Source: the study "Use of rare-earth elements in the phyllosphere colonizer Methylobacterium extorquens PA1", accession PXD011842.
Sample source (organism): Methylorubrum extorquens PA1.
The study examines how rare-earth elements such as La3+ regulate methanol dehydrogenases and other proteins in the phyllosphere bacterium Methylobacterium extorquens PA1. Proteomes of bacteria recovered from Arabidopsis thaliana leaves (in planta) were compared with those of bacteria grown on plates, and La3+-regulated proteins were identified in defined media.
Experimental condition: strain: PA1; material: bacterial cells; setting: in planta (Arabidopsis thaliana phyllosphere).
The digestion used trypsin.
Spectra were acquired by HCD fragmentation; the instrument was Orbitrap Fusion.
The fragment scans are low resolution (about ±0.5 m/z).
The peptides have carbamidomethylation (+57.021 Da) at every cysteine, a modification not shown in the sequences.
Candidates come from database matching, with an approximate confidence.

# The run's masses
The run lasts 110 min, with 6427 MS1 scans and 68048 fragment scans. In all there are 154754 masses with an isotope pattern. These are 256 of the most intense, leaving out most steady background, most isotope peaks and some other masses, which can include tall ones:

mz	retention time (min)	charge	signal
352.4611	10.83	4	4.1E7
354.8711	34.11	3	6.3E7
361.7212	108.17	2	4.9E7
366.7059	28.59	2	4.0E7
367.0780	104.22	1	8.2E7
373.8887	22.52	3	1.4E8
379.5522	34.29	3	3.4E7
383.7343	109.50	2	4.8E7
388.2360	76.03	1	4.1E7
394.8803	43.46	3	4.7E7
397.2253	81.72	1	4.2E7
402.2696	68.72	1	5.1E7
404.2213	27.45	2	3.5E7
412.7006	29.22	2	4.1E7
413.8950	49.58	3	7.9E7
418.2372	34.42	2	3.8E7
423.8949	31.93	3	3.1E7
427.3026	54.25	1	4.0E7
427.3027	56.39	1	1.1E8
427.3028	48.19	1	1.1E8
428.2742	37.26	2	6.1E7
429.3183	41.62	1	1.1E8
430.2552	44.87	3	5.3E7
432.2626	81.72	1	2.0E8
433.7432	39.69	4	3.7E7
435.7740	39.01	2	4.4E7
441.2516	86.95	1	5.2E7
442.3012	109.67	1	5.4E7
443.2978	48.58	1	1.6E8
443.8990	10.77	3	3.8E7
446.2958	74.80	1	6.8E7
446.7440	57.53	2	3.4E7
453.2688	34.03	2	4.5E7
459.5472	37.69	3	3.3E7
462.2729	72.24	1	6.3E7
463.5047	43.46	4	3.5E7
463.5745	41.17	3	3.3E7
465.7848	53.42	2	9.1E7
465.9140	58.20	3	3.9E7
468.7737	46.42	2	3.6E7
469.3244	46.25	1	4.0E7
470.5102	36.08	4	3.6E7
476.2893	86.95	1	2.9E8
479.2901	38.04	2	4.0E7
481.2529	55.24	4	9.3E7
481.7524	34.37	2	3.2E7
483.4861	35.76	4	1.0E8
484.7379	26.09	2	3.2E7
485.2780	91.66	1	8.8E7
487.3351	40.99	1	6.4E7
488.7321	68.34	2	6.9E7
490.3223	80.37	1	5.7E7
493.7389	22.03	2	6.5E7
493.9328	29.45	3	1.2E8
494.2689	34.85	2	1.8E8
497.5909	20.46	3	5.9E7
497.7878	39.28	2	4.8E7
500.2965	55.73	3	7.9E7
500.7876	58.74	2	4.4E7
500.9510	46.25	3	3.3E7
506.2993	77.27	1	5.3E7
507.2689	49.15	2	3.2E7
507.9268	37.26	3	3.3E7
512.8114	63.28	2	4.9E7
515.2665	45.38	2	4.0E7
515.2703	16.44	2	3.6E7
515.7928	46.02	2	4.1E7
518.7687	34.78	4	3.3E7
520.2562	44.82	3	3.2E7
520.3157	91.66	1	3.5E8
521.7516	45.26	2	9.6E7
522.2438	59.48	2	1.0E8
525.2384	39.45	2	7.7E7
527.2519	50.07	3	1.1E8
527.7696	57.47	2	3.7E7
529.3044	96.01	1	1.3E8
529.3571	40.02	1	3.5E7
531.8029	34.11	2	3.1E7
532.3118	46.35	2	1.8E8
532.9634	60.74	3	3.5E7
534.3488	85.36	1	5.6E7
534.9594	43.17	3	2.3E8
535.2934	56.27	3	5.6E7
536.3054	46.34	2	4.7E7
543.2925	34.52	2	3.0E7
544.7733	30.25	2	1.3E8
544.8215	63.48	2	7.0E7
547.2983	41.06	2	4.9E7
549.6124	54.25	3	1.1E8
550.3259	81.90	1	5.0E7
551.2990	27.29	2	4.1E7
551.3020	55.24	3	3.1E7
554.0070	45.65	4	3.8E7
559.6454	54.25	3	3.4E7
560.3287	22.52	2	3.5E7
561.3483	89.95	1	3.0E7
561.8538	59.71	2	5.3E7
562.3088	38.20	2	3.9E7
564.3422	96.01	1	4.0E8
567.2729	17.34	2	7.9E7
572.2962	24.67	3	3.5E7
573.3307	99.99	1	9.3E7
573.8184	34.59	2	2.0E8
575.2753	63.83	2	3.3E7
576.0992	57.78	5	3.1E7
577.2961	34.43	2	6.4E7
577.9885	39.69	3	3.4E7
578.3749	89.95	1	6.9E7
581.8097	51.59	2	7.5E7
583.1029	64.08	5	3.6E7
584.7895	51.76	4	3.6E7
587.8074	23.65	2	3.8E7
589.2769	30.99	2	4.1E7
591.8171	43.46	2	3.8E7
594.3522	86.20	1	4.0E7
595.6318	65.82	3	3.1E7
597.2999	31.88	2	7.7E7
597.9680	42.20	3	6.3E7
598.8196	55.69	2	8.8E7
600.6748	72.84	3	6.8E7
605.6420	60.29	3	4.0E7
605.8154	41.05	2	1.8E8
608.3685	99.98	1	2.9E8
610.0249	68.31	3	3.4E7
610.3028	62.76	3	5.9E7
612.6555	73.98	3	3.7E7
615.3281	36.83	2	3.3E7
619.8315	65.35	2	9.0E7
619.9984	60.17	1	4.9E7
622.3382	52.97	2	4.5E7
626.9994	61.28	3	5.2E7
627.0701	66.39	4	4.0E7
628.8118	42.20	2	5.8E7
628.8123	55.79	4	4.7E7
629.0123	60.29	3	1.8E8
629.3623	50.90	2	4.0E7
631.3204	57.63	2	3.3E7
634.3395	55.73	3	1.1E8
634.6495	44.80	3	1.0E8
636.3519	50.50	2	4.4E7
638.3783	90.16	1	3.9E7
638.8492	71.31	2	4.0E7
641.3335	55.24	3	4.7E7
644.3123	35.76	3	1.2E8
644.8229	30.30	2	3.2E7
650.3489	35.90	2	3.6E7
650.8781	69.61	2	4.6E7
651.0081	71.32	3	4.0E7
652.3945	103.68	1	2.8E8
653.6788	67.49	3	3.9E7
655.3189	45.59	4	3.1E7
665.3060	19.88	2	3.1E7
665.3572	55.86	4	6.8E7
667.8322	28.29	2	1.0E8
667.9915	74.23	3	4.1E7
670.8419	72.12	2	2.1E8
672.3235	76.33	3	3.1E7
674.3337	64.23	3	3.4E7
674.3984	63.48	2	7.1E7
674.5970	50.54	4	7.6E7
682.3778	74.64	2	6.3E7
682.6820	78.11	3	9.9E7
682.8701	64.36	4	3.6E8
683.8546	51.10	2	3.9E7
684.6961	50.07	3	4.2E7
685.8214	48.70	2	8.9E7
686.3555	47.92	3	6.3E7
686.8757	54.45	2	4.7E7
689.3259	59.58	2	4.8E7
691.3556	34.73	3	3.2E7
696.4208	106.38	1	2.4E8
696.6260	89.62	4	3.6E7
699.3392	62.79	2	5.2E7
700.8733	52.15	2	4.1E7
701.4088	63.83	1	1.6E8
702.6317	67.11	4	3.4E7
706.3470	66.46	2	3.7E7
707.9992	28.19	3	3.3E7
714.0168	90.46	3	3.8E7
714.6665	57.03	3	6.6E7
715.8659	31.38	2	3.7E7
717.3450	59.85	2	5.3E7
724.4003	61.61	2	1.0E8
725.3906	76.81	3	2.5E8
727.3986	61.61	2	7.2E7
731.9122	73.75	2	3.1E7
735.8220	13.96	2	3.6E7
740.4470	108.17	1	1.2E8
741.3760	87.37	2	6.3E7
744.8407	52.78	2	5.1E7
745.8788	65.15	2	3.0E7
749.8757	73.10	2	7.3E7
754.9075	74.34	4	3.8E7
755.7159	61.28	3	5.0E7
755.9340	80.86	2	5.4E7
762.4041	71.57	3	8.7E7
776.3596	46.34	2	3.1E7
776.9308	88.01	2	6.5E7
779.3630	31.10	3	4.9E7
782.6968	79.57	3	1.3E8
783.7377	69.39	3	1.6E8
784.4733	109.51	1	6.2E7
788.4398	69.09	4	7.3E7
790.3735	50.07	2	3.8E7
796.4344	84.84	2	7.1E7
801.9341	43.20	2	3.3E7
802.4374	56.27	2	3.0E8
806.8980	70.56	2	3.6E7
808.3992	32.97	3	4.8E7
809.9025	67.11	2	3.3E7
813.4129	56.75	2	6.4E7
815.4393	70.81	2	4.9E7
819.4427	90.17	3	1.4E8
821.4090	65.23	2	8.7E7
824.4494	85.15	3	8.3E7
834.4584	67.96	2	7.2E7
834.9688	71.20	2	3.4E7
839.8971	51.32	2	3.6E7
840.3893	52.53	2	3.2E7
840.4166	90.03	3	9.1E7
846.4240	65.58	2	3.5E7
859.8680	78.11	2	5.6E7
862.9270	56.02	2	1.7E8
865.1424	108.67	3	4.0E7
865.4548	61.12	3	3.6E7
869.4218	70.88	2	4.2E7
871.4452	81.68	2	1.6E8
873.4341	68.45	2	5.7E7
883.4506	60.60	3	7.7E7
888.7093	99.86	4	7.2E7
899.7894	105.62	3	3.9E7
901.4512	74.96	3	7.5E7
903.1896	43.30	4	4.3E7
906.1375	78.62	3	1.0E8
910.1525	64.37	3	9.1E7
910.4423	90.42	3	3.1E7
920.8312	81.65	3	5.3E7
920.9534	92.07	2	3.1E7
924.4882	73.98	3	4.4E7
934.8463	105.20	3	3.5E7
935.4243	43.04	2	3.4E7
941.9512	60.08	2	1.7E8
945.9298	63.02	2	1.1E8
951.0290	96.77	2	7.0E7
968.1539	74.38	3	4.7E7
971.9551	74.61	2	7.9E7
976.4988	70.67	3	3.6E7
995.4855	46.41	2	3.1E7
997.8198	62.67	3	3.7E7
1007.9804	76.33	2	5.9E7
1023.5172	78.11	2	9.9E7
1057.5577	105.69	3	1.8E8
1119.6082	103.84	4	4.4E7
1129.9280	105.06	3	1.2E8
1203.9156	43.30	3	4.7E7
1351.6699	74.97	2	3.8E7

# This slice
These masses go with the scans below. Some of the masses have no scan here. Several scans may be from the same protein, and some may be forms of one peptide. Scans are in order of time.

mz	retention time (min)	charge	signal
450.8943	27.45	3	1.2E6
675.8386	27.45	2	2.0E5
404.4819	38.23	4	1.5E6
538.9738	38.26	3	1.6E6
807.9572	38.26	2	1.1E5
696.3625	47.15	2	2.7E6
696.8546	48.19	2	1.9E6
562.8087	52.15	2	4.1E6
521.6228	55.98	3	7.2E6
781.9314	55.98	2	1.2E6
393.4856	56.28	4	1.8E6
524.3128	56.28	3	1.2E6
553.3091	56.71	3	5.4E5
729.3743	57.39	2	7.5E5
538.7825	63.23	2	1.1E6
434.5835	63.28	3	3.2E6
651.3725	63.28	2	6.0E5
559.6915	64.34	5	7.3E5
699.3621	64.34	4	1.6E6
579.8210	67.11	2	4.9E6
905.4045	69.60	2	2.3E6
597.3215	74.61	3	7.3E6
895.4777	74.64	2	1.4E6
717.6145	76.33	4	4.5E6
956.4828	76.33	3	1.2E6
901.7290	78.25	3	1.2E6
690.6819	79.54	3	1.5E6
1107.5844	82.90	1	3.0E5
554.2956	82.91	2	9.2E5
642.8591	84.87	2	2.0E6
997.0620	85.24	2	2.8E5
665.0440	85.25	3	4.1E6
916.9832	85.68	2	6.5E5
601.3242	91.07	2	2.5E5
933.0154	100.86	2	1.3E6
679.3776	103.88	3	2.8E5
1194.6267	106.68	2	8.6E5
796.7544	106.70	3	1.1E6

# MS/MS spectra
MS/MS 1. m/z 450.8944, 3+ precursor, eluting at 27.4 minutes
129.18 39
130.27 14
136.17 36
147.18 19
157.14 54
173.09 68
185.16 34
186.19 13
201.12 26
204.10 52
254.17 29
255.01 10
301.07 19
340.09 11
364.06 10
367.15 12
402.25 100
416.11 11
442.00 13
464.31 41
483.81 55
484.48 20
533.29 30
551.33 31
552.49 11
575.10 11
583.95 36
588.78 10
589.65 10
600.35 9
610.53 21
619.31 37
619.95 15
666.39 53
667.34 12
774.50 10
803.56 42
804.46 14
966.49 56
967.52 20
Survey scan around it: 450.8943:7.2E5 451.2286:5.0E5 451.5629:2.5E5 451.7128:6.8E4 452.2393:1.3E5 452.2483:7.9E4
Possible identities:
  IATVYHDSPYGK: 99%
From: ABC transporter permease (BK022_09145, A0A1S1P1R1, Methylorubrum extorquens)
What each peak is:
| m/z | ion |
|---|---|
| 129.18 | y1-H2O |
| 136.17 | imm. Y |
| 147.18 | y1 |
| 157.14 | a2 |
| 185.16 | b2 |
| 204.10 | y2 |
| 367.15 | y3 |
| 402.25 | y7²⁺ |
| 464.31 | y4 |
| 483.81 | y8²⁺ |
| 533.29 | y9²⁺ |
| 551.33 | y5 |
| 552.49 | y5 M+1 |
| 583.95 | y10²⁺ |
| 610.53 | y11-H2O²⁺ |
| 619.31 | y11²⁺ |
| 666.39 | y6 |
| 667.34 | y6 M+1 |
| 803.56 | y7 |
| 804.46 | y7 M+1 |
| 966.49 | y8 |
| 967.52 | y8 M+1 |

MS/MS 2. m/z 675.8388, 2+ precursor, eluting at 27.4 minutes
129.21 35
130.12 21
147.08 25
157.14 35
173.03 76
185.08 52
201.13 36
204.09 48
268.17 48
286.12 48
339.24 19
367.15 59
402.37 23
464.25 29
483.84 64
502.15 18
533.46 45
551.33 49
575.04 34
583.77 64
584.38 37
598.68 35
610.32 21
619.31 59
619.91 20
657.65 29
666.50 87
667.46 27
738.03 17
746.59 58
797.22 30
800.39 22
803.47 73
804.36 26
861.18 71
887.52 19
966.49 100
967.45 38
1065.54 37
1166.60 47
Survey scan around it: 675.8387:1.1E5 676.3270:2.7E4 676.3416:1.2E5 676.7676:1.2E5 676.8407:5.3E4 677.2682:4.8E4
Same neutral mass as scan 1, at another charge and at about the same time. The peaks in common include scan 1's y6, y7, y7²⁺, y8, y8²⁺, y9²⁺, y10²⁺ and y11²⁺.
Possible identities:
  IATVYHDSPYGK: 99%
From: ABC transporter permease (BK022_09145, A0A1S1P1R1, Methylorubrum extorquens)
What each peak is:
| m/z | ion |
|---|---|
| 129.21 | y1-H2O |
| 147.08 | y1 |
| 157.14 | a2 |
| 185.08 | b2 |
| 204.09 | y2 |
| 268.17 | b3-H2O |
| 286.12 | b3 |
| 367.15 | y3 |
| 402.37 | y7²⁺ |
| 464.25 | y4 |
| 483.84 | y8²⁺ |
| 533.46 | y9²⁺ |
| 551.33 | y5 |
| 583.77 | y10²⁺ |
| 610.32 | y11-H2O²⁺ |
| 619.31 | y11²⁺ |
| 666.50 | y6 |
| 667.46 | y6 M+1 |
| 800.39 | b7 |
| 803.47 | y7 |
| 804.36 | y7 M+1 |
| 887.52 | b8 |
| 966.49 | y8 |
| 967.45 | y8 M+1 |
| 1065.54 | y9 |
| 1166.60 | y10 |

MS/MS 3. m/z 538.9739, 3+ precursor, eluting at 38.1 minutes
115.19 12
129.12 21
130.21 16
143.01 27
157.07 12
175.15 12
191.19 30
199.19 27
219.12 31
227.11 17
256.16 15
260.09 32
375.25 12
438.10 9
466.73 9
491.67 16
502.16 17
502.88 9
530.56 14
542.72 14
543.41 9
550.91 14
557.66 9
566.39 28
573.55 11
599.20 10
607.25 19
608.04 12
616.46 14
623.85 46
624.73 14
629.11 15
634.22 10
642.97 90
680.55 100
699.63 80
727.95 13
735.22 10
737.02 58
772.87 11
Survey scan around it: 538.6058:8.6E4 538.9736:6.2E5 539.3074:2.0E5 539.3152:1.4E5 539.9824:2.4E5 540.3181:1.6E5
Possible identities:
  AAIIDQGKSDLKDLK: 99%
From: ABC transporter permease (BK022_09145, A0A1S1P1R1, Methylorubrum extorquens)
What each peak is:
| m/z | ion |
|---|---|
| 115.19 | a2 |
| 143.01 | b2 |
| 256.16 | b3 |
| 260.09 | y2 |
| 375.25 | y3 |
| 502.16 | y9²⁺ |
| 566.39 | y10²⁺ |
| 616.46 | y5 |
| 623.85 | y11²⁺ |
| 680.55 | y12²⁺ |
| 735.22 | b14²⁺ |
| 737.02 | y13²⁺ |
| 772.87 | y14²⁺ |

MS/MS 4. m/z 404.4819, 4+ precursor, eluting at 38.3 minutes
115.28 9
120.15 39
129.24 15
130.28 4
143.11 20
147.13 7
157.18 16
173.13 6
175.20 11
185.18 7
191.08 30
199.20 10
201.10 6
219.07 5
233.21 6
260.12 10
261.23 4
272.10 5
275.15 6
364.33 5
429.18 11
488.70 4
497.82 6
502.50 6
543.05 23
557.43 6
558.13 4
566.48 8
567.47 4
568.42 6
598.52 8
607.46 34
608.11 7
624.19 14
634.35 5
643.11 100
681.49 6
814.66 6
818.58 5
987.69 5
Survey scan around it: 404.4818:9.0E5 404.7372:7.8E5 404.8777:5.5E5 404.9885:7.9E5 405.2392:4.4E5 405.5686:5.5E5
The same neutral mass as scan 3, at another charge and at about the same time. Recurring here: that scan's b2, y2, y9²⁺, y10²⁺ and y11²⁺.
Possible identities:
  AAIIDQGKSDLKDLK: 99%
From: ABC transporter permease (BK022_09145, A0A1S1P1R1, Methylorubrum extorquens)
What each peak is:
| m/z | ion |
|---|---|
| 115.28 | a2 |
| 143.11 | b2 |
| 147.13 | y1 |
| 260.12 | y2 |
| 502.50 | y9²⁺ |
| 566.48 | y10²⁺ |
| 598.52 | y5-H2O |
| 624.19 | y11²⁺ |
| 818.58 | y7 |

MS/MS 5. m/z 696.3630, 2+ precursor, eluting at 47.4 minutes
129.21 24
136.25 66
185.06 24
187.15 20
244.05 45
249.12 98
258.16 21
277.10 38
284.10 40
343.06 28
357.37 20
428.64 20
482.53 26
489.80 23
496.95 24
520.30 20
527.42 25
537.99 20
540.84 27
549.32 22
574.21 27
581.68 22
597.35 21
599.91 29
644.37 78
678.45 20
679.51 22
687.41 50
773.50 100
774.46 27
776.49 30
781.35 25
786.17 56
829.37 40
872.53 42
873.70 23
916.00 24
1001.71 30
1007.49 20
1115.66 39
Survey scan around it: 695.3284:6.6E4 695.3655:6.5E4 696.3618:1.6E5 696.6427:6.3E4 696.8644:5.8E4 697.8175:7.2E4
Possible identities:
  YLNEVEGGINGVK: 90%
From: ABC transporter permease (BK022_09145, A0A1S1P1R1, Methylorubrum extorquens)
What each peak is:
| m/z | ion |
|---|---|
| 129.21 | y1-H2O |
| 249.12 | a2 |
| 277.10 | b2 |
| 520.30 | b4 |
| 549.32 | y11-H2O²⁺ |
| 644.37 | y7 |
| 687.41 | parent-H2O²⁺ |
| 773.50 | y8 |
| 774.46 | y8 M+1 |
| 872.53 | y9 |
| 873.70 | y9 M+1 |
| 1001.71 | y10 |
| 1115.66 | y11 |

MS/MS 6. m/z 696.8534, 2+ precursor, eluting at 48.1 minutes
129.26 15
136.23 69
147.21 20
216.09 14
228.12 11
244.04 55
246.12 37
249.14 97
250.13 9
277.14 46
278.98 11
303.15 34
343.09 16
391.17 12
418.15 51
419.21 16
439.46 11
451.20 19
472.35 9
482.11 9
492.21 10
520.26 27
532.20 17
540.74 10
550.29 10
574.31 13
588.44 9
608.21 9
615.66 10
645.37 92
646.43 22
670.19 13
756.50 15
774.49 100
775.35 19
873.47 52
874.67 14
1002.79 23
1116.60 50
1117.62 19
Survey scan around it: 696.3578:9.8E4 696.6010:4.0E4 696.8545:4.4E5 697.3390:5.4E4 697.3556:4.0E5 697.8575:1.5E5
Possible identities:
  YLNEVEGGIN[Deamidated]GVK: 98%
From: ABC transporter permease (BK022_09145, A0A1S1P1R1, Methylorubrum extorquens)
What each peak is:
| m/z | ion |
|---|---|
| 129.26 | y1-H2O |
| 147.21 | y1 |
| 228.12 | y2-H2O |
| 246.12 | y2 |
| 249.14 | a2 |
| 277.14 | b2 |
| 303.15 | y3 |
| 391.17 | b3 |
| 418.15 | y4 |
| 419.21 | y4 M+1 |
| 492.21 | a4 |
| 520.26 | b4 |
| 588.44 | y6 |
| 615.66 | y12²⁺ |
| 645.37 | y7 |
| 646.43 | y7 M+1 |
| 756.50 | y8-H2O |
| 774.49 | y8 |
| 775.35 | y8 M+1 |
| 873.47 | y9 |
| 874.67 | y9 M+1 |
| 1116.60 | y11 |
| 1117.62 | y11 M+1 |

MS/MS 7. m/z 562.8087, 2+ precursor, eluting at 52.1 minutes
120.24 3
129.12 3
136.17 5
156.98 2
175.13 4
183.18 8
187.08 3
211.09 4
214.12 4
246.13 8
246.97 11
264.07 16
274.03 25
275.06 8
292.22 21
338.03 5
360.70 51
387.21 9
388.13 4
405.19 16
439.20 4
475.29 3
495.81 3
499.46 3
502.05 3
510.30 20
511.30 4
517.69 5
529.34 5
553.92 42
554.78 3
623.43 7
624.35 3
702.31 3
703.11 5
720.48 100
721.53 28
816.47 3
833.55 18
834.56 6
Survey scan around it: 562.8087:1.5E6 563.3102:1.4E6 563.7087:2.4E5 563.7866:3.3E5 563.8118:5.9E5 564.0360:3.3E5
Possible identities:
  QYIPLATYR: 99%
From: ABC transporter permease (BK022_09145, A0A1S1P1R1, Methylorubrum extorquens)
What each peak is:
| m/z | ion |
|---|---|
| 136.17 | imm. Y |
| 175.13 | y1 |
| 246.97 | y4-H2O²⁺ |
| 264.07 | a2 |
| 274.03 | b2-H2O |
| 292.22 | b2 |
| 360.70 | y6²⁺ |
| 387.21 | b3-H2O |
| 405.19 | b3 |
| 439.20 | y3 |
| 510.30 | y4 |
| 511.30 | y4 M+1 |
| 553.92 | parent-H2O²⁺ |
| 623.43 | y5 |
| 624.35 | y5 M+1 |
| 720.48 | y6 |
| 721.53 | y6 M+1 |
| 816.47 | y7-NH3 |
| 833.55 | y7 |
| 834.56 | y7 M+1 |

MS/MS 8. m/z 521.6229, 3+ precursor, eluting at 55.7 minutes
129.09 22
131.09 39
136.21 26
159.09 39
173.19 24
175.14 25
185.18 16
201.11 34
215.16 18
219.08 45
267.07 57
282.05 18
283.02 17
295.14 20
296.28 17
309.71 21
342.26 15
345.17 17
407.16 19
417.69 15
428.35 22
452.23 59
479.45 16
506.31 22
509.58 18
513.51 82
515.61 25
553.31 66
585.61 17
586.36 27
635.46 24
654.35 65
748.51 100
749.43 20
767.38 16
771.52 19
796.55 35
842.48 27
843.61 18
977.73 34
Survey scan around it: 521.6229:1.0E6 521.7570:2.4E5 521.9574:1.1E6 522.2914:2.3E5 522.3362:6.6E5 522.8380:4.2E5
Possible identities:
  SAADKIPLLTTGYGR: 99%
From: ABC transporter permease (BK022_09145, A0A1S1P1R1, Methylorubrum extorquens)
What each peak is:
| m/z | ion |
|---|---|
| 131.09 | a2 |
| 136.21 | imm. Y |
| 159.09 | b2 |
| 173.19 | b4²⁺ |
| 175.14 | y1 |
| 215.16 | y2-NH3 |
| 342.26 | b7²⁺ |
| 345.17 | b4 |
| 407.16 | y11³⁺ |
| 452.23 | y4 |
| 515.61 | parent-H2O³⁺ |
| 553.31 | y5 |
| 586.36 | b6 |
| 654.35 | y6 |
| 767.38 | y7 |
| 796.55 | b8 |
| 977.73 | y9 |

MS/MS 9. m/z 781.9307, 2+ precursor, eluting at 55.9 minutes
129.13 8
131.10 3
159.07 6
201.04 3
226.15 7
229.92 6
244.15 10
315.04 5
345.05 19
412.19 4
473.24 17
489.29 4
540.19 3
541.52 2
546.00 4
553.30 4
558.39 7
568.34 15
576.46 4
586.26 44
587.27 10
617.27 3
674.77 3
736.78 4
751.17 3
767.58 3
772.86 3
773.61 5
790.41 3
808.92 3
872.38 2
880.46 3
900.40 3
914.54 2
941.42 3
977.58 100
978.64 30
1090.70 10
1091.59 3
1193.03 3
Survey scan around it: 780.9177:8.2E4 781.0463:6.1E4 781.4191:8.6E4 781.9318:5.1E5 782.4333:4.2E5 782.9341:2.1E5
The same neutral mass as scan 8, at another charge and at about the same time. Shared peaks include scan 8's b2, b4, b6, y5 and y9.
Possible identities:
  SAADKIPLLTTGYGR: 99%
From: ABC transporter permease (BK022_09145, A0A1S1P1R1, Methylorubrum extorquens)
What each peak is:
| m/z | ion |
|---|---|
| 131.10 | a2 |
| 159.07 | b2 |
| 345.05 | b4 |
| 473.24 | b5 |
| 489.29 | y9²⁺ |
| 546.00 | y10²⁺ |
| 553.30 | y5 |
| 558.39 | a6 |
| 568.34 | b6-H2O |
| 586.26 | b6 |
| 587.27 | b6 M+1 |
| 772.86 | parent-H2O²⁺ |
| 880.46 | y8 |
| 977.58 | y9 |
| 978.64 | y9 M+1 |
| 1090.70 | y10 |
| 1091.59 | y10 M+1 |

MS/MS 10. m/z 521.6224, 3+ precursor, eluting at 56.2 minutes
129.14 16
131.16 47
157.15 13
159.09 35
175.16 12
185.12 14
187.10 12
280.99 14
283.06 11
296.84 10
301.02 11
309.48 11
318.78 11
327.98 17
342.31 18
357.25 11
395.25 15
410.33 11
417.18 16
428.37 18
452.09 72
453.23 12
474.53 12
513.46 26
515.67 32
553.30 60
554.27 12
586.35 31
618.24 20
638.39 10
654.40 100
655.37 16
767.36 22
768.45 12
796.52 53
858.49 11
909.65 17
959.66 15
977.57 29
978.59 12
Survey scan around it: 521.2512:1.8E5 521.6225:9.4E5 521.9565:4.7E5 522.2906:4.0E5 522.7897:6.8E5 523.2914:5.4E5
The same neutral mass as scan 9, in a different charge state and at about the same time. Shared peaks include scan 9's b2, b6, y5 and y9.
Possible identities:
  SAADKIPLLTTGYGR: 99%
From: ABC transporter permease (BK022_09145, A0A1S1P1R1, Methylorubrum extorquens)
What each peak is:
| m/z | ion |
|---|---|
| 131.16 | a2 |
| 157.15 | y1-H2O |
| 159.09 | b2 |
| 175.16 | y1 |
| 327.98 | y6²⁺ |
| 342.31 | b7²⁺ |
| 395.25 | y3 |
| 452.09 | y4 |
| 453.23 | y4 M+1 |
| 515.67 | parent-H2O³⁺ |
| 553.30 | y5 |
| 554.27 | y5 M+1 |
| 586.35 | b6 |
| 654.40 | y6 |
| 655.37 | y6 M+1 |
| 767.36 | y7 |
| 768.45 | y7 M+1 |
| 796.52 | b8 |
| 909.65 | b9 |
| 977.57 | y9 |
| 978.59 | y9 M+1 |

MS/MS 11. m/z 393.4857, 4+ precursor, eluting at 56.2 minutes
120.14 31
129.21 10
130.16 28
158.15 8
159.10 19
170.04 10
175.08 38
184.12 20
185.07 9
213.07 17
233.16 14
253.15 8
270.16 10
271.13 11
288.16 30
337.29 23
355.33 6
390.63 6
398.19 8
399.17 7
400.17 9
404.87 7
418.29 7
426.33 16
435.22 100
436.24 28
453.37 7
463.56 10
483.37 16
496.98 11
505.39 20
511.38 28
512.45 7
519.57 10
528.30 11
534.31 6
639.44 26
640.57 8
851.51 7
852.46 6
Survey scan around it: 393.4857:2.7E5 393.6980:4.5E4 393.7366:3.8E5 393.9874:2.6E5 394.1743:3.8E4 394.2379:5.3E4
Possible identities:
  IRQIKPDWVFLR: 99%
From: ABC transporter permease (BK022_09145, A0A1S1P1R1, Methylorubrum extorquens)
What each peak is:
| m/z | ion |
|---|---|
| 120.14 | imm. F |
| 158.15 | y1-NH3 |
| 159.10 | imm. W |
| 175.08 | y1 |
| 253.15 | b2-NH3 |
| 270.16 | b2 |
| 271.13 | y2-NH3 |
| 288.16 | y2 |
| 398.19 | b3 |
| 426.33 | b7²⁺ |
| 435.22 | y3 |
| 436.24 | y3 M+1 |
| 511.38 | b4 |
| 512.45 | b4 M+1 |
| 519.57 | b8²⁺ |
| 534.31 | y4 |
| 639.44 | b5 |
| 640.57 | b5 M+1 |
| 851.51 | b7 |

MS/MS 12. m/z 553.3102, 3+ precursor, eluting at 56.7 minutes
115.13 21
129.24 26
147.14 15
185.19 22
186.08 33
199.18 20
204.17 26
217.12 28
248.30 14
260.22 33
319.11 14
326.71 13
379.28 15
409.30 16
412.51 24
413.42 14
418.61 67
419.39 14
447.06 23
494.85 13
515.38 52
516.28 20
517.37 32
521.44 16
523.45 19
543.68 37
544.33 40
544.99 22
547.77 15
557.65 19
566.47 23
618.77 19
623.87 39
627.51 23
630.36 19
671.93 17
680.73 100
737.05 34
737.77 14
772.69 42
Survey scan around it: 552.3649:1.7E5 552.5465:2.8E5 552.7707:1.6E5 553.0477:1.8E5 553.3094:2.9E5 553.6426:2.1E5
Relative to scan 3, the neutral mass is about 43.01 Da heavier. The peaks in common include scan 3's y2, y10²⁺, y11²⁺, y12²⁺, y13²⁺ and y14²⁺. Shifted by that mass: scan 3's b2 to 186.08.
Possible identities:
  [Carbamyl]-AAIIDQGKSDLKDLK: 85%
From: ABC transporter permease (BK022_09145, A0A1S1P1R1, Methylorubrum extorquens)
What each peak is:
| m/z | ion |
|---|---|
| 115.13 | b1 |
| 129.24 | y1-H2O |
| 147.14 | y1 |
| 186.08 | b2 |
| 260.22 | y2 |
| 515.38 | y14³⁺ |
| 566.47 | y10²⁺ |
| 623.87 | y11²⁺ |
| 680.73 | y12²⁺ |
| 737.05 | y13²⁺ |
| 772.69 | y14²⁺ |

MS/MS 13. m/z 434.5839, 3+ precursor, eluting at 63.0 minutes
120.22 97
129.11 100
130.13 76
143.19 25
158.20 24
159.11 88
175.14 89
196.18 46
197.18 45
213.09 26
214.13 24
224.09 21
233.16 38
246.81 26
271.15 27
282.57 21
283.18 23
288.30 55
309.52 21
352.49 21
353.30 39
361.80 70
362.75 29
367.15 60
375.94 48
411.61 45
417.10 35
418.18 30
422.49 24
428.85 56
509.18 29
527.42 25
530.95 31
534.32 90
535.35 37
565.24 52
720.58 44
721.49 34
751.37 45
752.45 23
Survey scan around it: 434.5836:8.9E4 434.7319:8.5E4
Relative to scan 11, the neutral mass is about 269.18 Da lighter. Recurring here: that scan's y1, y2 and y4.
Possible identities:
  QIKPDWVFLR: 99%
From: ABC transporter permease (BK022_09145, A0A1S1P1R1, Methylorubrum extorquens)
What each peak is:
| m/z | ion |
|---|---|
| 120.22 | imm. F |
| 158.20 | y1-NH3 |
| 159.11 | imm. W |
| 175.14 | y1 |
| 224.09 | b2-H2O |
| 271.15 | y2-NH3 |
| 288.30 | y2 |
| 428.85 | parent-H2O³⁺ |
| 530.95 | y8²⁺ |
| 534.32 | y4 |
| 535.35 | y4 M+1 |
| 720.58 | y5 |

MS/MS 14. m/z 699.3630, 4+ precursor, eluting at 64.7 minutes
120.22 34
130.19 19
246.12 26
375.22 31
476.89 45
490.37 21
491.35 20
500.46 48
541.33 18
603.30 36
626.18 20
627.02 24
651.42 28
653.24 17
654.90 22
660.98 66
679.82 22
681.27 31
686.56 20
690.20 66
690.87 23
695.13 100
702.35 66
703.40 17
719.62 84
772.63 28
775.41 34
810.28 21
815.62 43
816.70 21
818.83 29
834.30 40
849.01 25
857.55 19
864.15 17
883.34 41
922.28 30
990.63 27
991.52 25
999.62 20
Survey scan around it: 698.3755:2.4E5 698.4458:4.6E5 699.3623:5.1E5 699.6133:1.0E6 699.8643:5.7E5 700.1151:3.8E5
Possible identities:
  FGKRPLNGEETQWGLEHLVLDEAR: 99%
From: ABC transporter permease (BK022_09145, A0A1S1P1R1, Methylorubrum extorquens)
What each peak is:
| m/z | ion |
|---|---|
| 120.22 | imm. F |
| 246.12 | y2 |
| 375.22 | y3 |
| 476.89 | y8²⁺ |
| 490.37 | y4 |
| 500.46 | b9²⁺ |
| 541.33 | y9²⁺ |
| 603.30 | y5 |
| 660.98 | b17³⁺ |
| 679.82 | b12²⁺ |
| 695.13 | parent-H2O⁴⁺ |
| 702.35 | y6 |
| 703.40 | y6 M+1 |
| 719.62 | y12²⁺ |
| 772.63 | b13²⁺ |
| 834.30 | y14²⁺ |
| 857.55 | b15²⁺ |
| 864.15 | y22³⁺ |
| 883.34 | y23³⁺ |
| 922.28 | b16²⁺ |
| 990.63 | b17²⁺ |
| 999.62 | b9 |

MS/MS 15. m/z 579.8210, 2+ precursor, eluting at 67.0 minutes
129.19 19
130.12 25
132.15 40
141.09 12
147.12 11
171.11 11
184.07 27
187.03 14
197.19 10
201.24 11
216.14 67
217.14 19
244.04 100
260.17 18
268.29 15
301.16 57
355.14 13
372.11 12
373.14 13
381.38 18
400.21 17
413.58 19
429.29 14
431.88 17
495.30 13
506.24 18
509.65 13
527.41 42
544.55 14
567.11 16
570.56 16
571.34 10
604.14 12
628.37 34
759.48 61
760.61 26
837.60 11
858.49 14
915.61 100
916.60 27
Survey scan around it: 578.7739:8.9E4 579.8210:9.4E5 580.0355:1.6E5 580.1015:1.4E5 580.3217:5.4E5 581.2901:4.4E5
Possible identities:
  GWGVMTPVAIK: 99%
From: ABC transporter permease (BK022_09145, A0A1S1P1R1, Methylorubrum extorquens)
What each peak is:
| m/z | ion |
|---|---|
| 129.19 | y1-H2O |
| 130.12 | y1-NH3 |
| 147.12 | y1 |
| 216.14 | a2 |
| 244.04 | b2 |
| 260.17 | y2 |
| 301.16 | b3 |
| 400.21 | b4 |
| 527.41 | y5 |
| 628.37 | y6 |
| 759.48 | y7 |
| 760.61 | y7 M+1 |
| 858.49 | y8 |
| 915.61 | y9 |
| 916.60 | y9 M+1 |

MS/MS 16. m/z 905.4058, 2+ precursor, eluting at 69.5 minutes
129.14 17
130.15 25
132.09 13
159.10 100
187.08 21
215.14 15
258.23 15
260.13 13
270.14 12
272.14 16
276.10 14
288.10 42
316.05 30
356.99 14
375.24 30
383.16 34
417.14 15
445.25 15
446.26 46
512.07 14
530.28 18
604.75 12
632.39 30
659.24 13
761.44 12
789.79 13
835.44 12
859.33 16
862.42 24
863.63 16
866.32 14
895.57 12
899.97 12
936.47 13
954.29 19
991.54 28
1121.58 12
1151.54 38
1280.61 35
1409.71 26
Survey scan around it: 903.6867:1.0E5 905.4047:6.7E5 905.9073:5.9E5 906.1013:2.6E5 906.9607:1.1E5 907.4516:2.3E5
Possible identities:
  LTWEECETEWAVEK: 99%
From: ABC transporter permease (BK022_09145, A0A1S1P1R1, Methylorubrum extorquens)
What each peak is:
| m/z | ion |
|---|---|
| 129.14 | y1-H2O |
| 130.15 | y1-NH3 |
| 159.10 | imm. W |
| 187.08 | a2 |
| 215.14 | b2 |
| 258.23 | y2-H2O |
| 276.10 | y2 |
| 375.24 | y3 |
| 383.16 | b3-H2O |
| 446.26 | y4 |
| 530.28 | b4 |
| 632.39 | y5 |
| 659.24 | b5 |
| 761.44 | y6 |
| 862.42 | y7 |
| 991.54 | y8 |
| 1151.54 | y9 |
| 1280.61 | y10 |
| 1409.71 | y11 |

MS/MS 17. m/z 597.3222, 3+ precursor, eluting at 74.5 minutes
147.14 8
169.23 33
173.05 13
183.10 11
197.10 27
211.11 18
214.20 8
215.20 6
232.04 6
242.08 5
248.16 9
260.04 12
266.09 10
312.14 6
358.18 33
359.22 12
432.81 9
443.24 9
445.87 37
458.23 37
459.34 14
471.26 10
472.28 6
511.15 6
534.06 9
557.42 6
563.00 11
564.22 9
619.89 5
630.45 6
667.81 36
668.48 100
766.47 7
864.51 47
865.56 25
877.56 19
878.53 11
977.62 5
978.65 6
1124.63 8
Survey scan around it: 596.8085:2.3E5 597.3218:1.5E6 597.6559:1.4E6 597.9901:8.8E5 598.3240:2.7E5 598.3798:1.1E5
Possible identities:
  DGSPVPLFLPHGDPITK: 99%
From: ABC transporter permease (BK022_09145, A0A1S1P1R1, Methylorubrum extorquens)
What each peak is:
| m/z | ion |
|---|---|
| 147.14 | y1 |
| 173.05 | b2 |
| 232.04 | a3 |
| 242.08 | b3-H2O |
| 248.16 | y2 |
| 260.04 | b3 |
| 432.81 | y8²⁺ |
| 445.87 | y12³⁺ |
| 458.23 | y4 |
| 459.34 | y4 M+1 |
| 511.15 | y14³⁺ |
| 563.00 | y10²⁺ |
| 630.45 | y6 |
| 667.81 | y12²⁺ |
| 864.51 | y8 |
| 865.56 | y8 M+1 |
| 977.62 | y9 |
| 1124.63 | y10 |

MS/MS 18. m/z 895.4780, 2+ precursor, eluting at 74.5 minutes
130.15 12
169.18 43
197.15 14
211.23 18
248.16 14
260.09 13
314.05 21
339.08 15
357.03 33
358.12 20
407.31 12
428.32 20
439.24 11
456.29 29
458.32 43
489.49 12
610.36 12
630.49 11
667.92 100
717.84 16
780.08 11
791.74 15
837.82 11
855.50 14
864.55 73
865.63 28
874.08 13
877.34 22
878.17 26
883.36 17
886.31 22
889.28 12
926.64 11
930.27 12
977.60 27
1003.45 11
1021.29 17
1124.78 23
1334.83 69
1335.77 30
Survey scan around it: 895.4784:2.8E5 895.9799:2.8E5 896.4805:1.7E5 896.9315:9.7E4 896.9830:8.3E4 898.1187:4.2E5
Same neutral mass as scan 17, in a different charge state and at about the same time. The peaks in common include scan 17's b3, y2, y4, y6, y8, y9, y10 and y12²⁺.
Possible identities:
  DGSPVPLFLPHGDPITK: 99%
From: ABC transporter permease (BK022_09145, A0A1S1P1R1, Methylorubrum extorquens)
What each peak is:
| m/z | ion |
|---|---|
| 130.15 | y1-NH3 |
| 248.16 | y2 |
| 260.09 | b3 |
| 339.08 | b4-H2O |
| 357.03 | b4 |
| 428.32 | a5 |
| 439.24 | b5-NH3 |
| 456.29 | b5 |
| 458.32 | y4 |
| 489.49 | y9²⁺ |
| 610.36 | y11-H2O²⁺ |
| 630.49 | y6 |
| 667.92 | y12²⁺ |
| 864.55 | y8 |
| 865.63 | y8 M+1 |
| 926.64 | b9 |
| 977.60 | y9 |
| 1124.78 | y10 |
| 1334.83 | y12 |
| 1335.77 | y12 M+1 |

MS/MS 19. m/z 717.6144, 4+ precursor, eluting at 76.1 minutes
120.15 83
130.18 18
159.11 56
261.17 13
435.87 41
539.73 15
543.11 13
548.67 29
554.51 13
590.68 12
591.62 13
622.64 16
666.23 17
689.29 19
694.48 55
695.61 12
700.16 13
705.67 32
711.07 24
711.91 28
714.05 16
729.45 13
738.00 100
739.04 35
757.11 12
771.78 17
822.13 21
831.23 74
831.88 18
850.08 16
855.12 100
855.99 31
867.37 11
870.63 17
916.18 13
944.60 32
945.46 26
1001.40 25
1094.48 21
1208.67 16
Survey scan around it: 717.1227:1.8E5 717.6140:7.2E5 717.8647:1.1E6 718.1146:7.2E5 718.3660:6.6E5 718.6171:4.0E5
Possible identities:
  TGFPVDHIIGGIWSGSEEDVRPAGSVGK: 99%
From: ABC transporter permease (BK022_09145, A0A1S1P1R1, Methylorubrum extorquens)
What each peak is:
| m/z | ion |
|---|---|
| 120.15 | imm. F |
| 130.18 | y1-NH3 |
| 435.87 | y9²⁺ |
| 554.51 | y16³⁺ |
| 622.64 | y12²⁺ |
| 666.23 | y13²⁺ |
| 694.48 | y14²⁺ |
| 705.67 | y21³⁺ |
| 738.00 | y15²⁺ |
| 822.13 | y16-H2O²⁺ |
| 831.23 | y16²⁺ |
| 855.12 | y25³⁺ |
| 867.37 | b8 |
| 870.63 | y9 |
| 916.18 | y18²⁺ |
| 944.60 | y19²⁺ |
| 1001.40 | y20²⁺ |
| 1094.48 | b11 |

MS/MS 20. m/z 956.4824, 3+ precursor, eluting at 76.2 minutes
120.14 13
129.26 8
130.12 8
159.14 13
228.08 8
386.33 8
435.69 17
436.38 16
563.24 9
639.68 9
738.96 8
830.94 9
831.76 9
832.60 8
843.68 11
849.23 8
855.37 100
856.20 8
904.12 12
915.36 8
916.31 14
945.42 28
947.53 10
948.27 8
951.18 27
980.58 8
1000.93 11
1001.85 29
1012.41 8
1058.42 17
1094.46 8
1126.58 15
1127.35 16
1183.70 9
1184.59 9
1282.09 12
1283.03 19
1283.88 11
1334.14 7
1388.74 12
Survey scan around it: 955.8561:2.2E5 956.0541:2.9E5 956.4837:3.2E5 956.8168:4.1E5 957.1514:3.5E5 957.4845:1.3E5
Same neutral mass as scan 19, at another charge and at about the same time. Recurring here: scan 19's b11, y9²⁺, y16²⁺, y18²⁺ and y20²⁺.
Possible identities:
  TGFPVDHIIGGIWSGSEEDVRPAGSVGK: 90%
From: ABC transporter permease (BK022_09145, A0A1S1P1R1, Methylorubrum extorquens)
What each peak is:
| m/z | ion |
|---|---|
| 120.14 | imm. F |
| 129.26 | y1-H2O |
| 130.12 | y1-NH3 |
| 386.33 | y8²⁺ |
| 435.69 | y9²⁺ |
| 830.94 | y16²⁺ |
| 904.12 | y26³⁺ |
| 916.31 | y18²⁺ |
| 980.58 | b9 |
| 1000.93 | y20²⁺ |
| 1094.46 | b11 |
| 1127.35 | b21²⁺ |
| 1183.70 | y23²⁺ |
| 1282.09 | y25²⁺ |
| 1283.03 | b25²⁺ |

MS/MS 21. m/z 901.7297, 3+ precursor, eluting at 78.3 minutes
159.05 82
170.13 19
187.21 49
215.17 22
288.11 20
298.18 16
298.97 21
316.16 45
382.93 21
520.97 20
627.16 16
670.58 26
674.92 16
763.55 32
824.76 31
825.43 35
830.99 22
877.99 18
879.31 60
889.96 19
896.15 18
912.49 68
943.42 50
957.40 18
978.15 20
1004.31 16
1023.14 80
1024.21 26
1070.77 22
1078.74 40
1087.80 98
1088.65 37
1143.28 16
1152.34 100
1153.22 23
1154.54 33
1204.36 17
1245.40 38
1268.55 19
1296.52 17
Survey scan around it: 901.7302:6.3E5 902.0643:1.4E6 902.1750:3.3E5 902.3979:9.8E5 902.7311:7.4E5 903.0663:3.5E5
Possible identities:
  LTWEECETEWAVEKGVECYER: 99%
From: ABC transporter permease (BK022_09145, A0A1S1P1R1, Methylorubrum extorquens)
What each peak is:
| m/z | ion |
|---|---|
| 159.05 | imm. W |
| 187.21 | a2 |
| 215.17 | b2 |
| 520.97 | y8²⁺ |
| 627.16 | y4 |
| 670.58 | y11²⁺ |
| 763.55 | y12²⁺ |
| 912.49 | y7 |
| 943.42 | y15²⁺ |
| 1023.14 | y16²⁺ |
| 1087.80 | y17²⁺ |
| 1152.34 | y18²⁺ |
| 1245.40 | y19²⁺ |
| 1268.55 | y10 |

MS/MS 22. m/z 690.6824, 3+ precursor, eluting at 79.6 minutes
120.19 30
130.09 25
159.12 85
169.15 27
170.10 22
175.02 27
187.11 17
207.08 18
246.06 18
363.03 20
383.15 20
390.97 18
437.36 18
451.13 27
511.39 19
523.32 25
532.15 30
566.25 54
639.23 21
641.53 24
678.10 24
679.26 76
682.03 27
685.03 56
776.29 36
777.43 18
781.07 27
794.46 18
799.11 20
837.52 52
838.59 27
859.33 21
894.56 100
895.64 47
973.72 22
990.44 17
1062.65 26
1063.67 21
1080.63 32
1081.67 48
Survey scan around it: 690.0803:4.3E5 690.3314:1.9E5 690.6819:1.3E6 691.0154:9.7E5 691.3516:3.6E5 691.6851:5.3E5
Possible identities:
  VGAYASSGTPVWGGTIDYLR: 90%
From: ABC transporter permease (BK022_09145, A0A1S1P1R1, Methylorubrum extorquens)
What each peak is:
| m/z | ion |
|---|---|
| 159.12 | imm. W |
| 175.02 | y1 |
| 390.97 | b4 or y6²⁺ |
| 437.36 | b10-H2O²⁺ |
| 451.13 | y3 |
| 566.25 | y4 |
| 639.23 | y11²⁺ |
| 679.26 | y5 |
| 685.03 | parent-H2O³⁺ |
| 776.29 | b9-H2O |
| 777.43 | b9-H2O M+1 |
| 794.46 | b9 |
| 837.52 | y7 |
| 838.59 | y7 M+1 |
| 894.56 | y8 |
| 895.64 | y8 M+1 |
| 990.44 | b11 |
| 1080.63 | y9 |

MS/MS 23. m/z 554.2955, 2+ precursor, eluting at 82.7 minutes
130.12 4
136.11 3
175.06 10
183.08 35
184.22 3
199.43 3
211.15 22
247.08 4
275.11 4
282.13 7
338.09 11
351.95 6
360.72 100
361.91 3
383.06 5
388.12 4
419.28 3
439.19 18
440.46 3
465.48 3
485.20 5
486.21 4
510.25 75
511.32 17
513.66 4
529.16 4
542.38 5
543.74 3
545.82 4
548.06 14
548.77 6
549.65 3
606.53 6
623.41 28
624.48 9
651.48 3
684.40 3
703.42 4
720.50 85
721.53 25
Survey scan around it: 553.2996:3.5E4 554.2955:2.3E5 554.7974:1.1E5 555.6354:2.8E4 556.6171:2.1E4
Against scan 7, this peptide measures about 17.03 Da lighter. The peaks in common include scan 7's y1, y3, y4, y5, y6 and y6²⁺. Shifted by that mass: scan 7's b2 to 275.11, b3 to 388.12.
Possible identities:
  [Gln->pyro-Glu]-QYIPLATYR: 99%
From: ABC transporter permease (BK022_09145, A0A1S1P1R1, Methylorubrum extorquens)
What each peak is:
| m/z | ion |
|---|---|
| 136.11 | imm. Y |
| 175.06 | y1 |
| 247.08 | a2 |
| 275.11 | b2 |
| 338.09 | y2 |
| 360.72 | y6²⁺ |
| 388.12 | b3 |
| 439.19 | y3 |
| 485.20 | b4 |
| 510.25 | y4 |
| 511.32 | y4 M+1 |
| 623.41 | y5 |
| 624.48 | y5 M+1 |
| 703.42 | y6-NH3 |
| 720.50 | y6 |
| 721.53 | y6 M+1 |

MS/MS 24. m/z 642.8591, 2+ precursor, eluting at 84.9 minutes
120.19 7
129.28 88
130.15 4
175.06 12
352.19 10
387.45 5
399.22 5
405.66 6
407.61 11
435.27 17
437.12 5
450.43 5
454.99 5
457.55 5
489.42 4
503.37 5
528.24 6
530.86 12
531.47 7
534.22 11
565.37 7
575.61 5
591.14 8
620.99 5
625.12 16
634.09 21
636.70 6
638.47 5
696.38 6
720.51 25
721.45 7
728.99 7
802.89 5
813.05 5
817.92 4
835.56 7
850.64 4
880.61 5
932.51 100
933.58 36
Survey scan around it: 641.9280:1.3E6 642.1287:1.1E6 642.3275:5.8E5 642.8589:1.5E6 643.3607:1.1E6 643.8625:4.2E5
Compared with scan 13, the neutral mass is about 17.03 Da lighter. Shared peaks include that scan's y1, y4, y5 and y8²⁺.
Possible identities:
  [Gln->pyro-Glu]-QIKPDWVFLR: 99%
From: ABC transporter permease (BK022_09145, A0A1S1P1R1, Methylorubrum extorquens)
What each peak is:
| m/z | ion |
|---|---|
| 120.19 | imm. F |
| 175.06 | y1 |
| 435.27 | y3 |
| 450.43 | b4 |
| 530.86 | y8²⁺ |
| 534.22 | y4 |
| 565.37 | b5 |
| 634.09 | parent-H2O²⁺ |
| 720.51 | y5 |
| 721.45 | y5 M+1 |
| 835.56 | y6 |
| 850.64 | b7 |
| 932.51 | y7 |
| 933.58 | y7 M+1 |

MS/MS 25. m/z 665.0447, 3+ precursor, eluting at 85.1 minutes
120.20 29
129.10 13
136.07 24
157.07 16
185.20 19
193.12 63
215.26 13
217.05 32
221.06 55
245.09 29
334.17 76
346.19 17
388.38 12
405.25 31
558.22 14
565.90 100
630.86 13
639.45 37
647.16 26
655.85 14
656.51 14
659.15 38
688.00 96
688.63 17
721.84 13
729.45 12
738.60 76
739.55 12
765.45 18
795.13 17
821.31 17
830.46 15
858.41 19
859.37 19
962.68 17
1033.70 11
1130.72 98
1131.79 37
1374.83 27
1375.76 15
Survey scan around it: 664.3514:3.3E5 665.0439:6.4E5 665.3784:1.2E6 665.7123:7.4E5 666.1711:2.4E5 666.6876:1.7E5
Possible identities:
  GYLAITPFPAGAEFGILKK: 99%
From: ABC transporter permease (BK022_09145, A0A1S1P1R1, Methylorubrum extorquens)
What each peak is:
| m/z | ion |
|---|---|
| 120.20 | imm. F |
| 129.10 | y1-H2O |
| 136.07 | imm. Y |
| 193.12 | a2 |
| 221.06 | b2 |
| 334.17 | b3 |
| 388.38 | y3 |
| 405.25 | b4 |
| 565.90 | y11²⁺ |
| 630.86 | y12-NH3²⁺ or y12-H2O²⁺ |
| 639.45 | y12²⁺ |
| 659.15 | parent-H2O³⁺ |
| 688.00 | y13²⁺ |
| 729.45 | y14-H2O²⁺ |
| 738.60 | y14²⁺ |
| 795.13 | y15²⁺ |
| 830.46 | y16²⁺ |
| 962.68 | y9 |
| 1033.70 | y10 |
| 1130.72 | y11 |
| 1131.79 | y11 M+1 |
| 1374.83 | y13 |
| 1375.76 | y13 M+1 |

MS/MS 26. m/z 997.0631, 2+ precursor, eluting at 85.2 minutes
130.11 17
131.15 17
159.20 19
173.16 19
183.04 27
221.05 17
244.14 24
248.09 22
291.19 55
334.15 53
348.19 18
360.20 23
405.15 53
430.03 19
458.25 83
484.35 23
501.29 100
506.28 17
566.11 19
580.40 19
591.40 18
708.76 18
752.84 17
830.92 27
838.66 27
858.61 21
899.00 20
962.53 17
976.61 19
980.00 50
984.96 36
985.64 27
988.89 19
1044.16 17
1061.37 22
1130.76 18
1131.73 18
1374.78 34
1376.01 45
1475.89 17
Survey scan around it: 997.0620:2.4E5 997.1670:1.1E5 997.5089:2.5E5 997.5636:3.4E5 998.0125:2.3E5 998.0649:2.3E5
The same neutral mass as scan 25, at another charge and at about the same time. The peaks in common include scan 25's b2, b3, b4, y9, y11, y11²⁺, y13 and y16²⁺.
Possible identities:
  GYLAITPFPAGAEFGILKK: 90%
From: ABC transporter permease (BK022_09145, A0A1S1P1R1, Methylorubrum extorquens)
What each peak is:
| m/z | ion |
|---|---|
| 130.11 | y1-NH3 |
| 221.05 | b2 |
| 334.15 | b3 |
| 405.15 | b4 |
| 484.35 | y4-NH3 |
| 501.29 | y4 |
| 566.11 | y11²⁺ |
| 591.40 | a6 |
| 830.92 | y16²⁺ |
| 962.53 | y9 |
| 988.89 | parent-NH3²⁺ |
| 1130.76 | y11 |
| 1374.78 | y13 |
| 1475.89 | y14 |

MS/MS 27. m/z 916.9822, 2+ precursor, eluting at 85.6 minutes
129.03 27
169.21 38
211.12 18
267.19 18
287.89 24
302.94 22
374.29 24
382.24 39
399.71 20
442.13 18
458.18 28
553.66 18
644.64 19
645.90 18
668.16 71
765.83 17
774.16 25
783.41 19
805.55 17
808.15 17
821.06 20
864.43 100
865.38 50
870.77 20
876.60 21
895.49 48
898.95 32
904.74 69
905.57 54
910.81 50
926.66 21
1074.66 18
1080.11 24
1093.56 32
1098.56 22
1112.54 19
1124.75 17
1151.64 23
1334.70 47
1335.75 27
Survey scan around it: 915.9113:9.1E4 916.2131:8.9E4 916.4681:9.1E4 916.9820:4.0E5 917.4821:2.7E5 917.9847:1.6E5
Possible identities:
  [Carbamyl]-DGSPVPLFLPHGDPITK: 30%
From: ABC transporter permease (BK022_09145, A0A1S1P1R1, Methylorubrum extorquens), if the peptide is right
What each peak is:
| m/z | ion |
|---|---|
| 129.03 | y1-H2O |
| 302.94 | b3 |
| 382.24 | b4-H2O |
| 458.18 | y4 |
| 668.16 | y12²⁺ |
| 765.83 | y14²⁺ |
| 864.43 | y8 |
| 865.38 | y8 M+1 |
| 1124.75 | y10 |
| 1334.70 | y12 |
| 1335.75 | y12 M+1 |

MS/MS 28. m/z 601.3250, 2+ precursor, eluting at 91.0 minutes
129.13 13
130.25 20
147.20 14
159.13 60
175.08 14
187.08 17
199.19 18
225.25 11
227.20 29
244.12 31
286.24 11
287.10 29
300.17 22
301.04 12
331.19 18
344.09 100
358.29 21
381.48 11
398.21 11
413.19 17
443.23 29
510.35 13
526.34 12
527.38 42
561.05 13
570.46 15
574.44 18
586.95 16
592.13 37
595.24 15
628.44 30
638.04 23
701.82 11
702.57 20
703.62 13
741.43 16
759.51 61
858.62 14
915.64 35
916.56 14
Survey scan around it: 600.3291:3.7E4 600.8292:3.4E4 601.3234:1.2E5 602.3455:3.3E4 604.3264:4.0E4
Against scan 15, this peptide measures about 43.01 Da heavier. Shared peaks include scan 15's y1, y5, y6, y7, y8 and y9. Shifted by that mass: scan 15's b2 to 287.10, b3 to 344.09, b4 to 443.23.
Possible identities:
  [Carbamyl]-GWGVMTPVAIK: 85%
From: ABC transporter permease (BK022_09145, A0A1S1P1R1, Methylorubrum extorquens)
What each peak is:
| m/z | ion |
|---|---|
| 129.13 | y1-H2O |
| 147.20 | y1 |
| 159.13 | imm. W |
| 287.10 | b2 |
| 331.19 | y3 |
| 344.09 | b3 |
| 443.23 | b4 |
| 510.35 | y5-NH3 |
| 527.38 | y5 |
| 592.13 | parent-H2O²⁺ |
| 628.44 | y6 |
| 741.43 | y7-H2O |
| 759.51 | y7 |
| 858.62 | y8 |
| 915.64 | y9 |
| 916.56 | y9 M+1 |

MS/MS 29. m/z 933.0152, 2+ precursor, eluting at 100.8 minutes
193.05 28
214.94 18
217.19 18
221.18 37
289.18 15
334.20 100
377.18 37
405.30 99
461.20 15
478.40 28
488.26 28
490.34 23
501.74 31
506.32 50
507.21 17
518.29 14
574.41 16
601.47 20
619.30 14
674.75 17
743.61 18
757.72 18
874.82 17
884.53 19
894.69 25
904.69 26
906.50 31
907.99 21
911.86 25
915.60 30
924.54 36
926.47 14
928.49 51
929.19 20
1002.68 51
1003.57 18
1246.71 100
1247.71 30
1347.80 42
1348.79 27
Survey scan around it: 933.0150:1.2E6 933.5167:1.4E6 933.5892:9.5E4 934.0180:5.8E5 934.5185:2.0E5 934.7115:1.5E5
Relative to scan 26, the neutral mass is about 128.10 Da lighter. Shared peaks include scan 26's b2, b3 and b4. Shifted by that mass, divided by the ion's charge: scan 26's y11 to 1002.68 (y10 here), y11²⁺ to 501.74 (y10²⁺ here), y13 to 1246.71 (y12 here), y14 to 1347.80 (y13 here).
Possible identities:
  GYLAITPFPAGAEFGILK: 90%
From: ABC transporter permease (BK022_09145, A0A1S1P1R1, Methylorubrum extorquens)
What each peak is:
| m/z | ion |
|---|---|
| 193.05 | a2 |
| 221.18 | b2 |
| 334.20 | b3 |
| 405.30 | b4 |
| 490.34 | a5 |
| 501.74 | y10²⁺ |
| 518.29 | b5 |
| 601.47 | b6-H2O |
| 619.30 | b6 |
| 674.75 | y13²⁺ |
| 757.72 | y15-H2O²⁺ |
| 904.69 | y17²⁺ |
| 1002.68 | y10 |
| 1003.57 | y10 M+1 |
| 1246.71 | y12 |
| 1247.71 | y12 M+1 |
| 1347.80 | y13 |
| 1348.79 | y13 M+1 |

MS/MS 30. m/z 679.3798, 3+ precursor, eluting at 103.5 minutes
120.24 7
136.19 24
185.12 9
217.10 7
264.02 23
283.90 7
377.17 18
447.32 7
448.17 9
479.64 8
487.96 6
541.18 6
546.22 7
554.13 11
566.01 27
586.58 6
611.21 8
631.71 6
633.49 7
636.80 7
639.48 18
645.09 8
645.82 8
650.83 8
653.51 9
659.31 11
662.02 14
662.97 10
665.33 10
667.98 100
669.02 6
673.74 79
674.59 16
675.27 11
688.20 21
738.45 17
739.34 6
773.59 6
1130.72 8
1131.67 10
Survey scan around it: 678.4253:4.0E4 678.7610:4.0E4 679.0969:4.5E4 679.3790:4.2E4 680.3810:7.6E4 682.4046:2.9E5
Possible identities:
  [Carbamyl]-GYLAITPFPAGAEFGILKK: 40%
From: ABC transporter permease (BK022_09145, A0A1S1P1R1, Methylorubrum extorquens), if the peptide is right
What each peak is:
| m/z | ion |
|---|---|
| 120.24 | imm. F |
| 136.19 | imm. Y |
| 264.02 | b2 |
| 377.17 | b3 |
| 448.17 | b4 |
| 554.13 | y16³⁺ |
| 566.01 | y11²⁺ |
| 639.48 | y12²⁺ |
| 673.74 | parent-H2O³⁺ |
| 688.20 | y13²⁺ |
| 738.45 | y14²⁺ |
| 1130.72 | y11 |
| 1131.67 | b11 |

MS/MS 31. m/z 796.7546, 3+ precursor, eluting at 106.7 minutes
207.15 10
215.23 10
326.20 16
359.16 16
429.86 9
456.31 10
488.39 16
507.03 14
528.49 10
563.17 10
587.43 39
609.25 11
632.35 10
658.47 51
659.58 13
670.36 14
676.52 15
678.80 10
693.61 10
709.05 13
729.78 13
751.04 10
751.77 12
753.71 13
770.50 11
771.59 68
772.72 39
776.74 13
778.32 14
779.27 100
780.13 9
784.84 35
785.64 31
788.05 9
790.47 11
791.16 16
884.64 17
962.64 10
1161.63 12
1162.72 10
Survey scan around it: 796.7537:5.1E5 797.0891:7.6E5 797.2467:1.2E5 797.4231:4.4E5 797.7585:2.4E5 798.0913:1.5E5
Possible identities:
  SFGSVYYNSGVIETIIAVEAIR: 90%
From: ABC transporter permease (BK022_09145, A0A1S1P1R1, Methylorubrum extorquens)
What each peak is:
| m/z | ion |
|---|---|
| 207.15 | a2 |
| 359.16 | y3 |
| 488.39 | y4 |
| 587.43 | y5 |
| 658.47 | y6 |
| 659.58 | y6 M+1 |
| 693.61 | b13-H2O²⁺ |
| 771.59 | y7 |
| 772.72 | y7 M+1 |
| 791.16 | parent-H2O³⁺ |
| 884.64 | y8 |
| 1161.63 | b11 |
| 1162.72 | b11 M+1 |

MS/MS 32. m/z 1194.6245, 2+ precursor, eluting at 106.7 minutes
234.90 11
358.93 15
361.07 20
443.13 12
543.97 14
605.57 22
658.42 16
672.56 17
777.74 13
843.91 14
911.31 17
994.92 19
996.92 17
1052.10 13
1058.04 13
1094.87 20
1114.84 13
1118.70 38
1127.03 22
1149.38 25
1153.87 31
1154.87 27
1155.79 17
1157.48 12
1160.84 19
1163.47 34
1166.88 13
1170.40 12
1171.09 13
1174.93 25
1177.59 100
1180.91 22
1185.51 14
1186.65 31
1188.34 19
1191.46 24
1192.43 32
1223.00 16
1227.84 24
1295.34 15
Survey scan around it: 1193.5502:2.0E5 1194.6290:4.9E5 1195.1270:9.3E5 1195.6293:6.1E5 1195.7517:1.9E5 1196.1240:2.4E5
Possible identities:
  SFGSVYYNSGVIETIIAVEAIR: 60%
From: ABC transporter permease (BK022_09145, A0A1S1P1R1, Methylorubrum extorquens), if the peptide is right
What each peak is:
| m/z | ion |
|---|---|
| 234.90 | b2 |
| 361.07 | b4-H2O |
| 605.57 | y11-H2O²⁺ |
| 658.42 | y6 |
| 1114.84 | y10 |
| 1185.51 | parent-H2O²⁺ |
| 1227.84 | y11 |

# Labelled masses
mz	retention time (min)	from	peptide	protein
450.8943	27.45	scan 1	IATVYHDSPYGK	ABC transporter permease (A0A1S1P1R1)
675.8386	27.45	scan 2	IATVYHDSPYGK	ABC transporter permease (A0A1S1P1R1)
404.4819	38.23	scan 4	AAIIDQGKSDLKDLK	ABC transporter permease (A0A1S1P1R1)
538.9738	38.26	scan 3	AAIIDQGKSDLKDLK	ABC transporter permease (A0A1S1P1R1)
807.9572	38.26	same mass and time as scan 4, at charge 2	AAIIDQGKSDLKDLK	ABC transporter permease (A0A1S1P1R1)
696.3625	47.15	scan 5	YLNEVEGGINGVK	ABC transporter permease (A0A1S1P1R1)
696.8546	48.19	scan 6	YLNEVEGGIN[Deamidated]GVK	ABC transporter permease (A0A1S1P1R1)
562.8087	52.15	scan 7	QYIPLATYR	ABC transporter permease (A0A1S1P1R1)
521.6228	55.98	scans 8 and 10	SAADKIPLLTTGYGR	ABC transporter permease (A0A1S1P1R1)
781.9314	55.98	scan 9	SAADKIPLLTTGYGR	ABC transporter permease (A0A1S1P1R1)
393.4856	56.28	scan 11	IRQIKPDWVFLR	ABC transporter permease (A0A1S1P1R1)
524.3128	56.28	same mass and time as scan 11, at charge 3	IRQIKPDWVFLR	ABC transporter permease (A0A1S1P1R1)
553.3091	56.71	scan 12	[Carbamyl]-AAIIDQGKSDLKDLK	ABC transporter permease (A0A1S1P1R1)
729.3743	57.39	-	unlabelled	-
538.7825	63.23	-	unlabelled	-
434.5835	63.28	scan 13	QIKPDWVFLR	ABC transporter permease (A0A1S1P1R1)
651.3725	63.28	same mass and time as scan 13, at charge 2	QIKPDWVFLR	ABC transporter permease (A0A1S1P1R1)
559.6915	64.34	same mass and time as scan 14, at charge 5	FGKRPLNGEETQWGLEHLVLDEAR	ABC transporter permease (A0A1S1P1R1)
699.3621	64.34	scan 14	FGKRPLNGEETQWGLEHLVLDEAR	ABC transporter permease (A0A1S1P1R1)
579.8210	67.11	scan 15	GWGVMTPVAIK	ABC transporter permease (A0A1S1P1R1)
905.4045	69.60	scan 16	LTWEECETEWAVEK	ABC transporter permease (A0A1S1P1R1)
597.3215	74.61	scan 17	DGSPVPLFLPHGDPITK	ABC transporter permease (A0A1S1P1R1)
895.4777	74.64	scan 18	DGSPVPLFLPHGDPITK	ABC transporter permease (A0A1S1P1R1)
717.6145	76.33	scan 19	TGFPVDHIIGGIWSGSEEDVRPAGSVGK	ABC transporter permease (A0A1S1P1R1)
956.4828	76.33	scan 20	TGFPVDHIIGGIWSGSEEDVRPAGSVGK	ABC transporter permease (A0A1S1P1R1)
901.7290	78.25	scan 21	LTWEECETEWAVEKGVECYER	ABC transporter permease (A0A1S1P1R1)
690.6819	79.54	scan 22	VGAYASSGTPVWGGTIDYLR	ABC transporter permease (A0A1S1P1R1)
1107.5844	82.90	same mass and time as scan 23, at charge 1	[Gln->pyro-Glu]-QYIPLATYR	ABC transporter permease (A0A1S1P1R1)
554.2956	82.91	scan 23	[Gln->pyro-Glu]-QYIPLATYR	ABC transporter permease (A0A1S1P1R1)
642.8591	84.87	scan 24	[Gln->pyro-Glu]-QIKPDWVFLR	ABC transporter permease (A0A1S1P1R1)
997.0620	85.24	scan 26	GYLAITPFPAGAEFGILKK	ABC transporter permease (A0A1S1P1R1)
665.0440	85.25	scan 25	GYLAITPFPAGAEFGILKK	ABC transporter permease (A0A1S1P1R1)
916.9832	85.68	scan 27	[Carbamyl]-DGSPVPLFLPHGDPITK (only a guess)	ABC transporter permease (A0A1S1P1R1), if the peptide is right
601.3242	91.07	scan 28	[Carbamyl]-GWGVMTPVAIK	ABC transporter permease (A0A1S1P1R1)
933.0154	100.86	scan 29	GYLAITPFPAGAEFGILK	ABC transporter permease (A0A1S1P1R1)
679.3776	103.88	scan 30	[Carbamyl]-GYLAITPFPAGAEFGILKK (only a guess)	ABC transporter permease (A0A1S1P1R1), if the peptide is right
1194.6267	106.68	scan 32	SFGSVYYNSGVIETIIAVEAIR (uncertain)	ABC transporter permease (A0A1S1P1R1), if the peptide is right
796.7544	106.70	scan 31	SFGSVYYNSGVIETIIAVEAIR	ABC transporter permease (A0A1S1P1R1)

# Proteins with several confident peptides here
- Scans 1, 2, 3, 4, 5, 6, 7, 8, 9, 10, 11, 12, 13, 14, 15, 16, 17, 18, 19, 20, 21, 22, 23, 24, 25, 26, 28, 29 and 31: 17 peptides of ABC transporter permease (BK022_09145, A0A1S1P1R1, Methylorubrum extorquens). These scans cover residues 39-101, 107-123, 129-143, 188-199, 235-257, 262-308, 311-347 and 353-376 of its 457 residues. Scans 27, 30 and 32 may belong here too.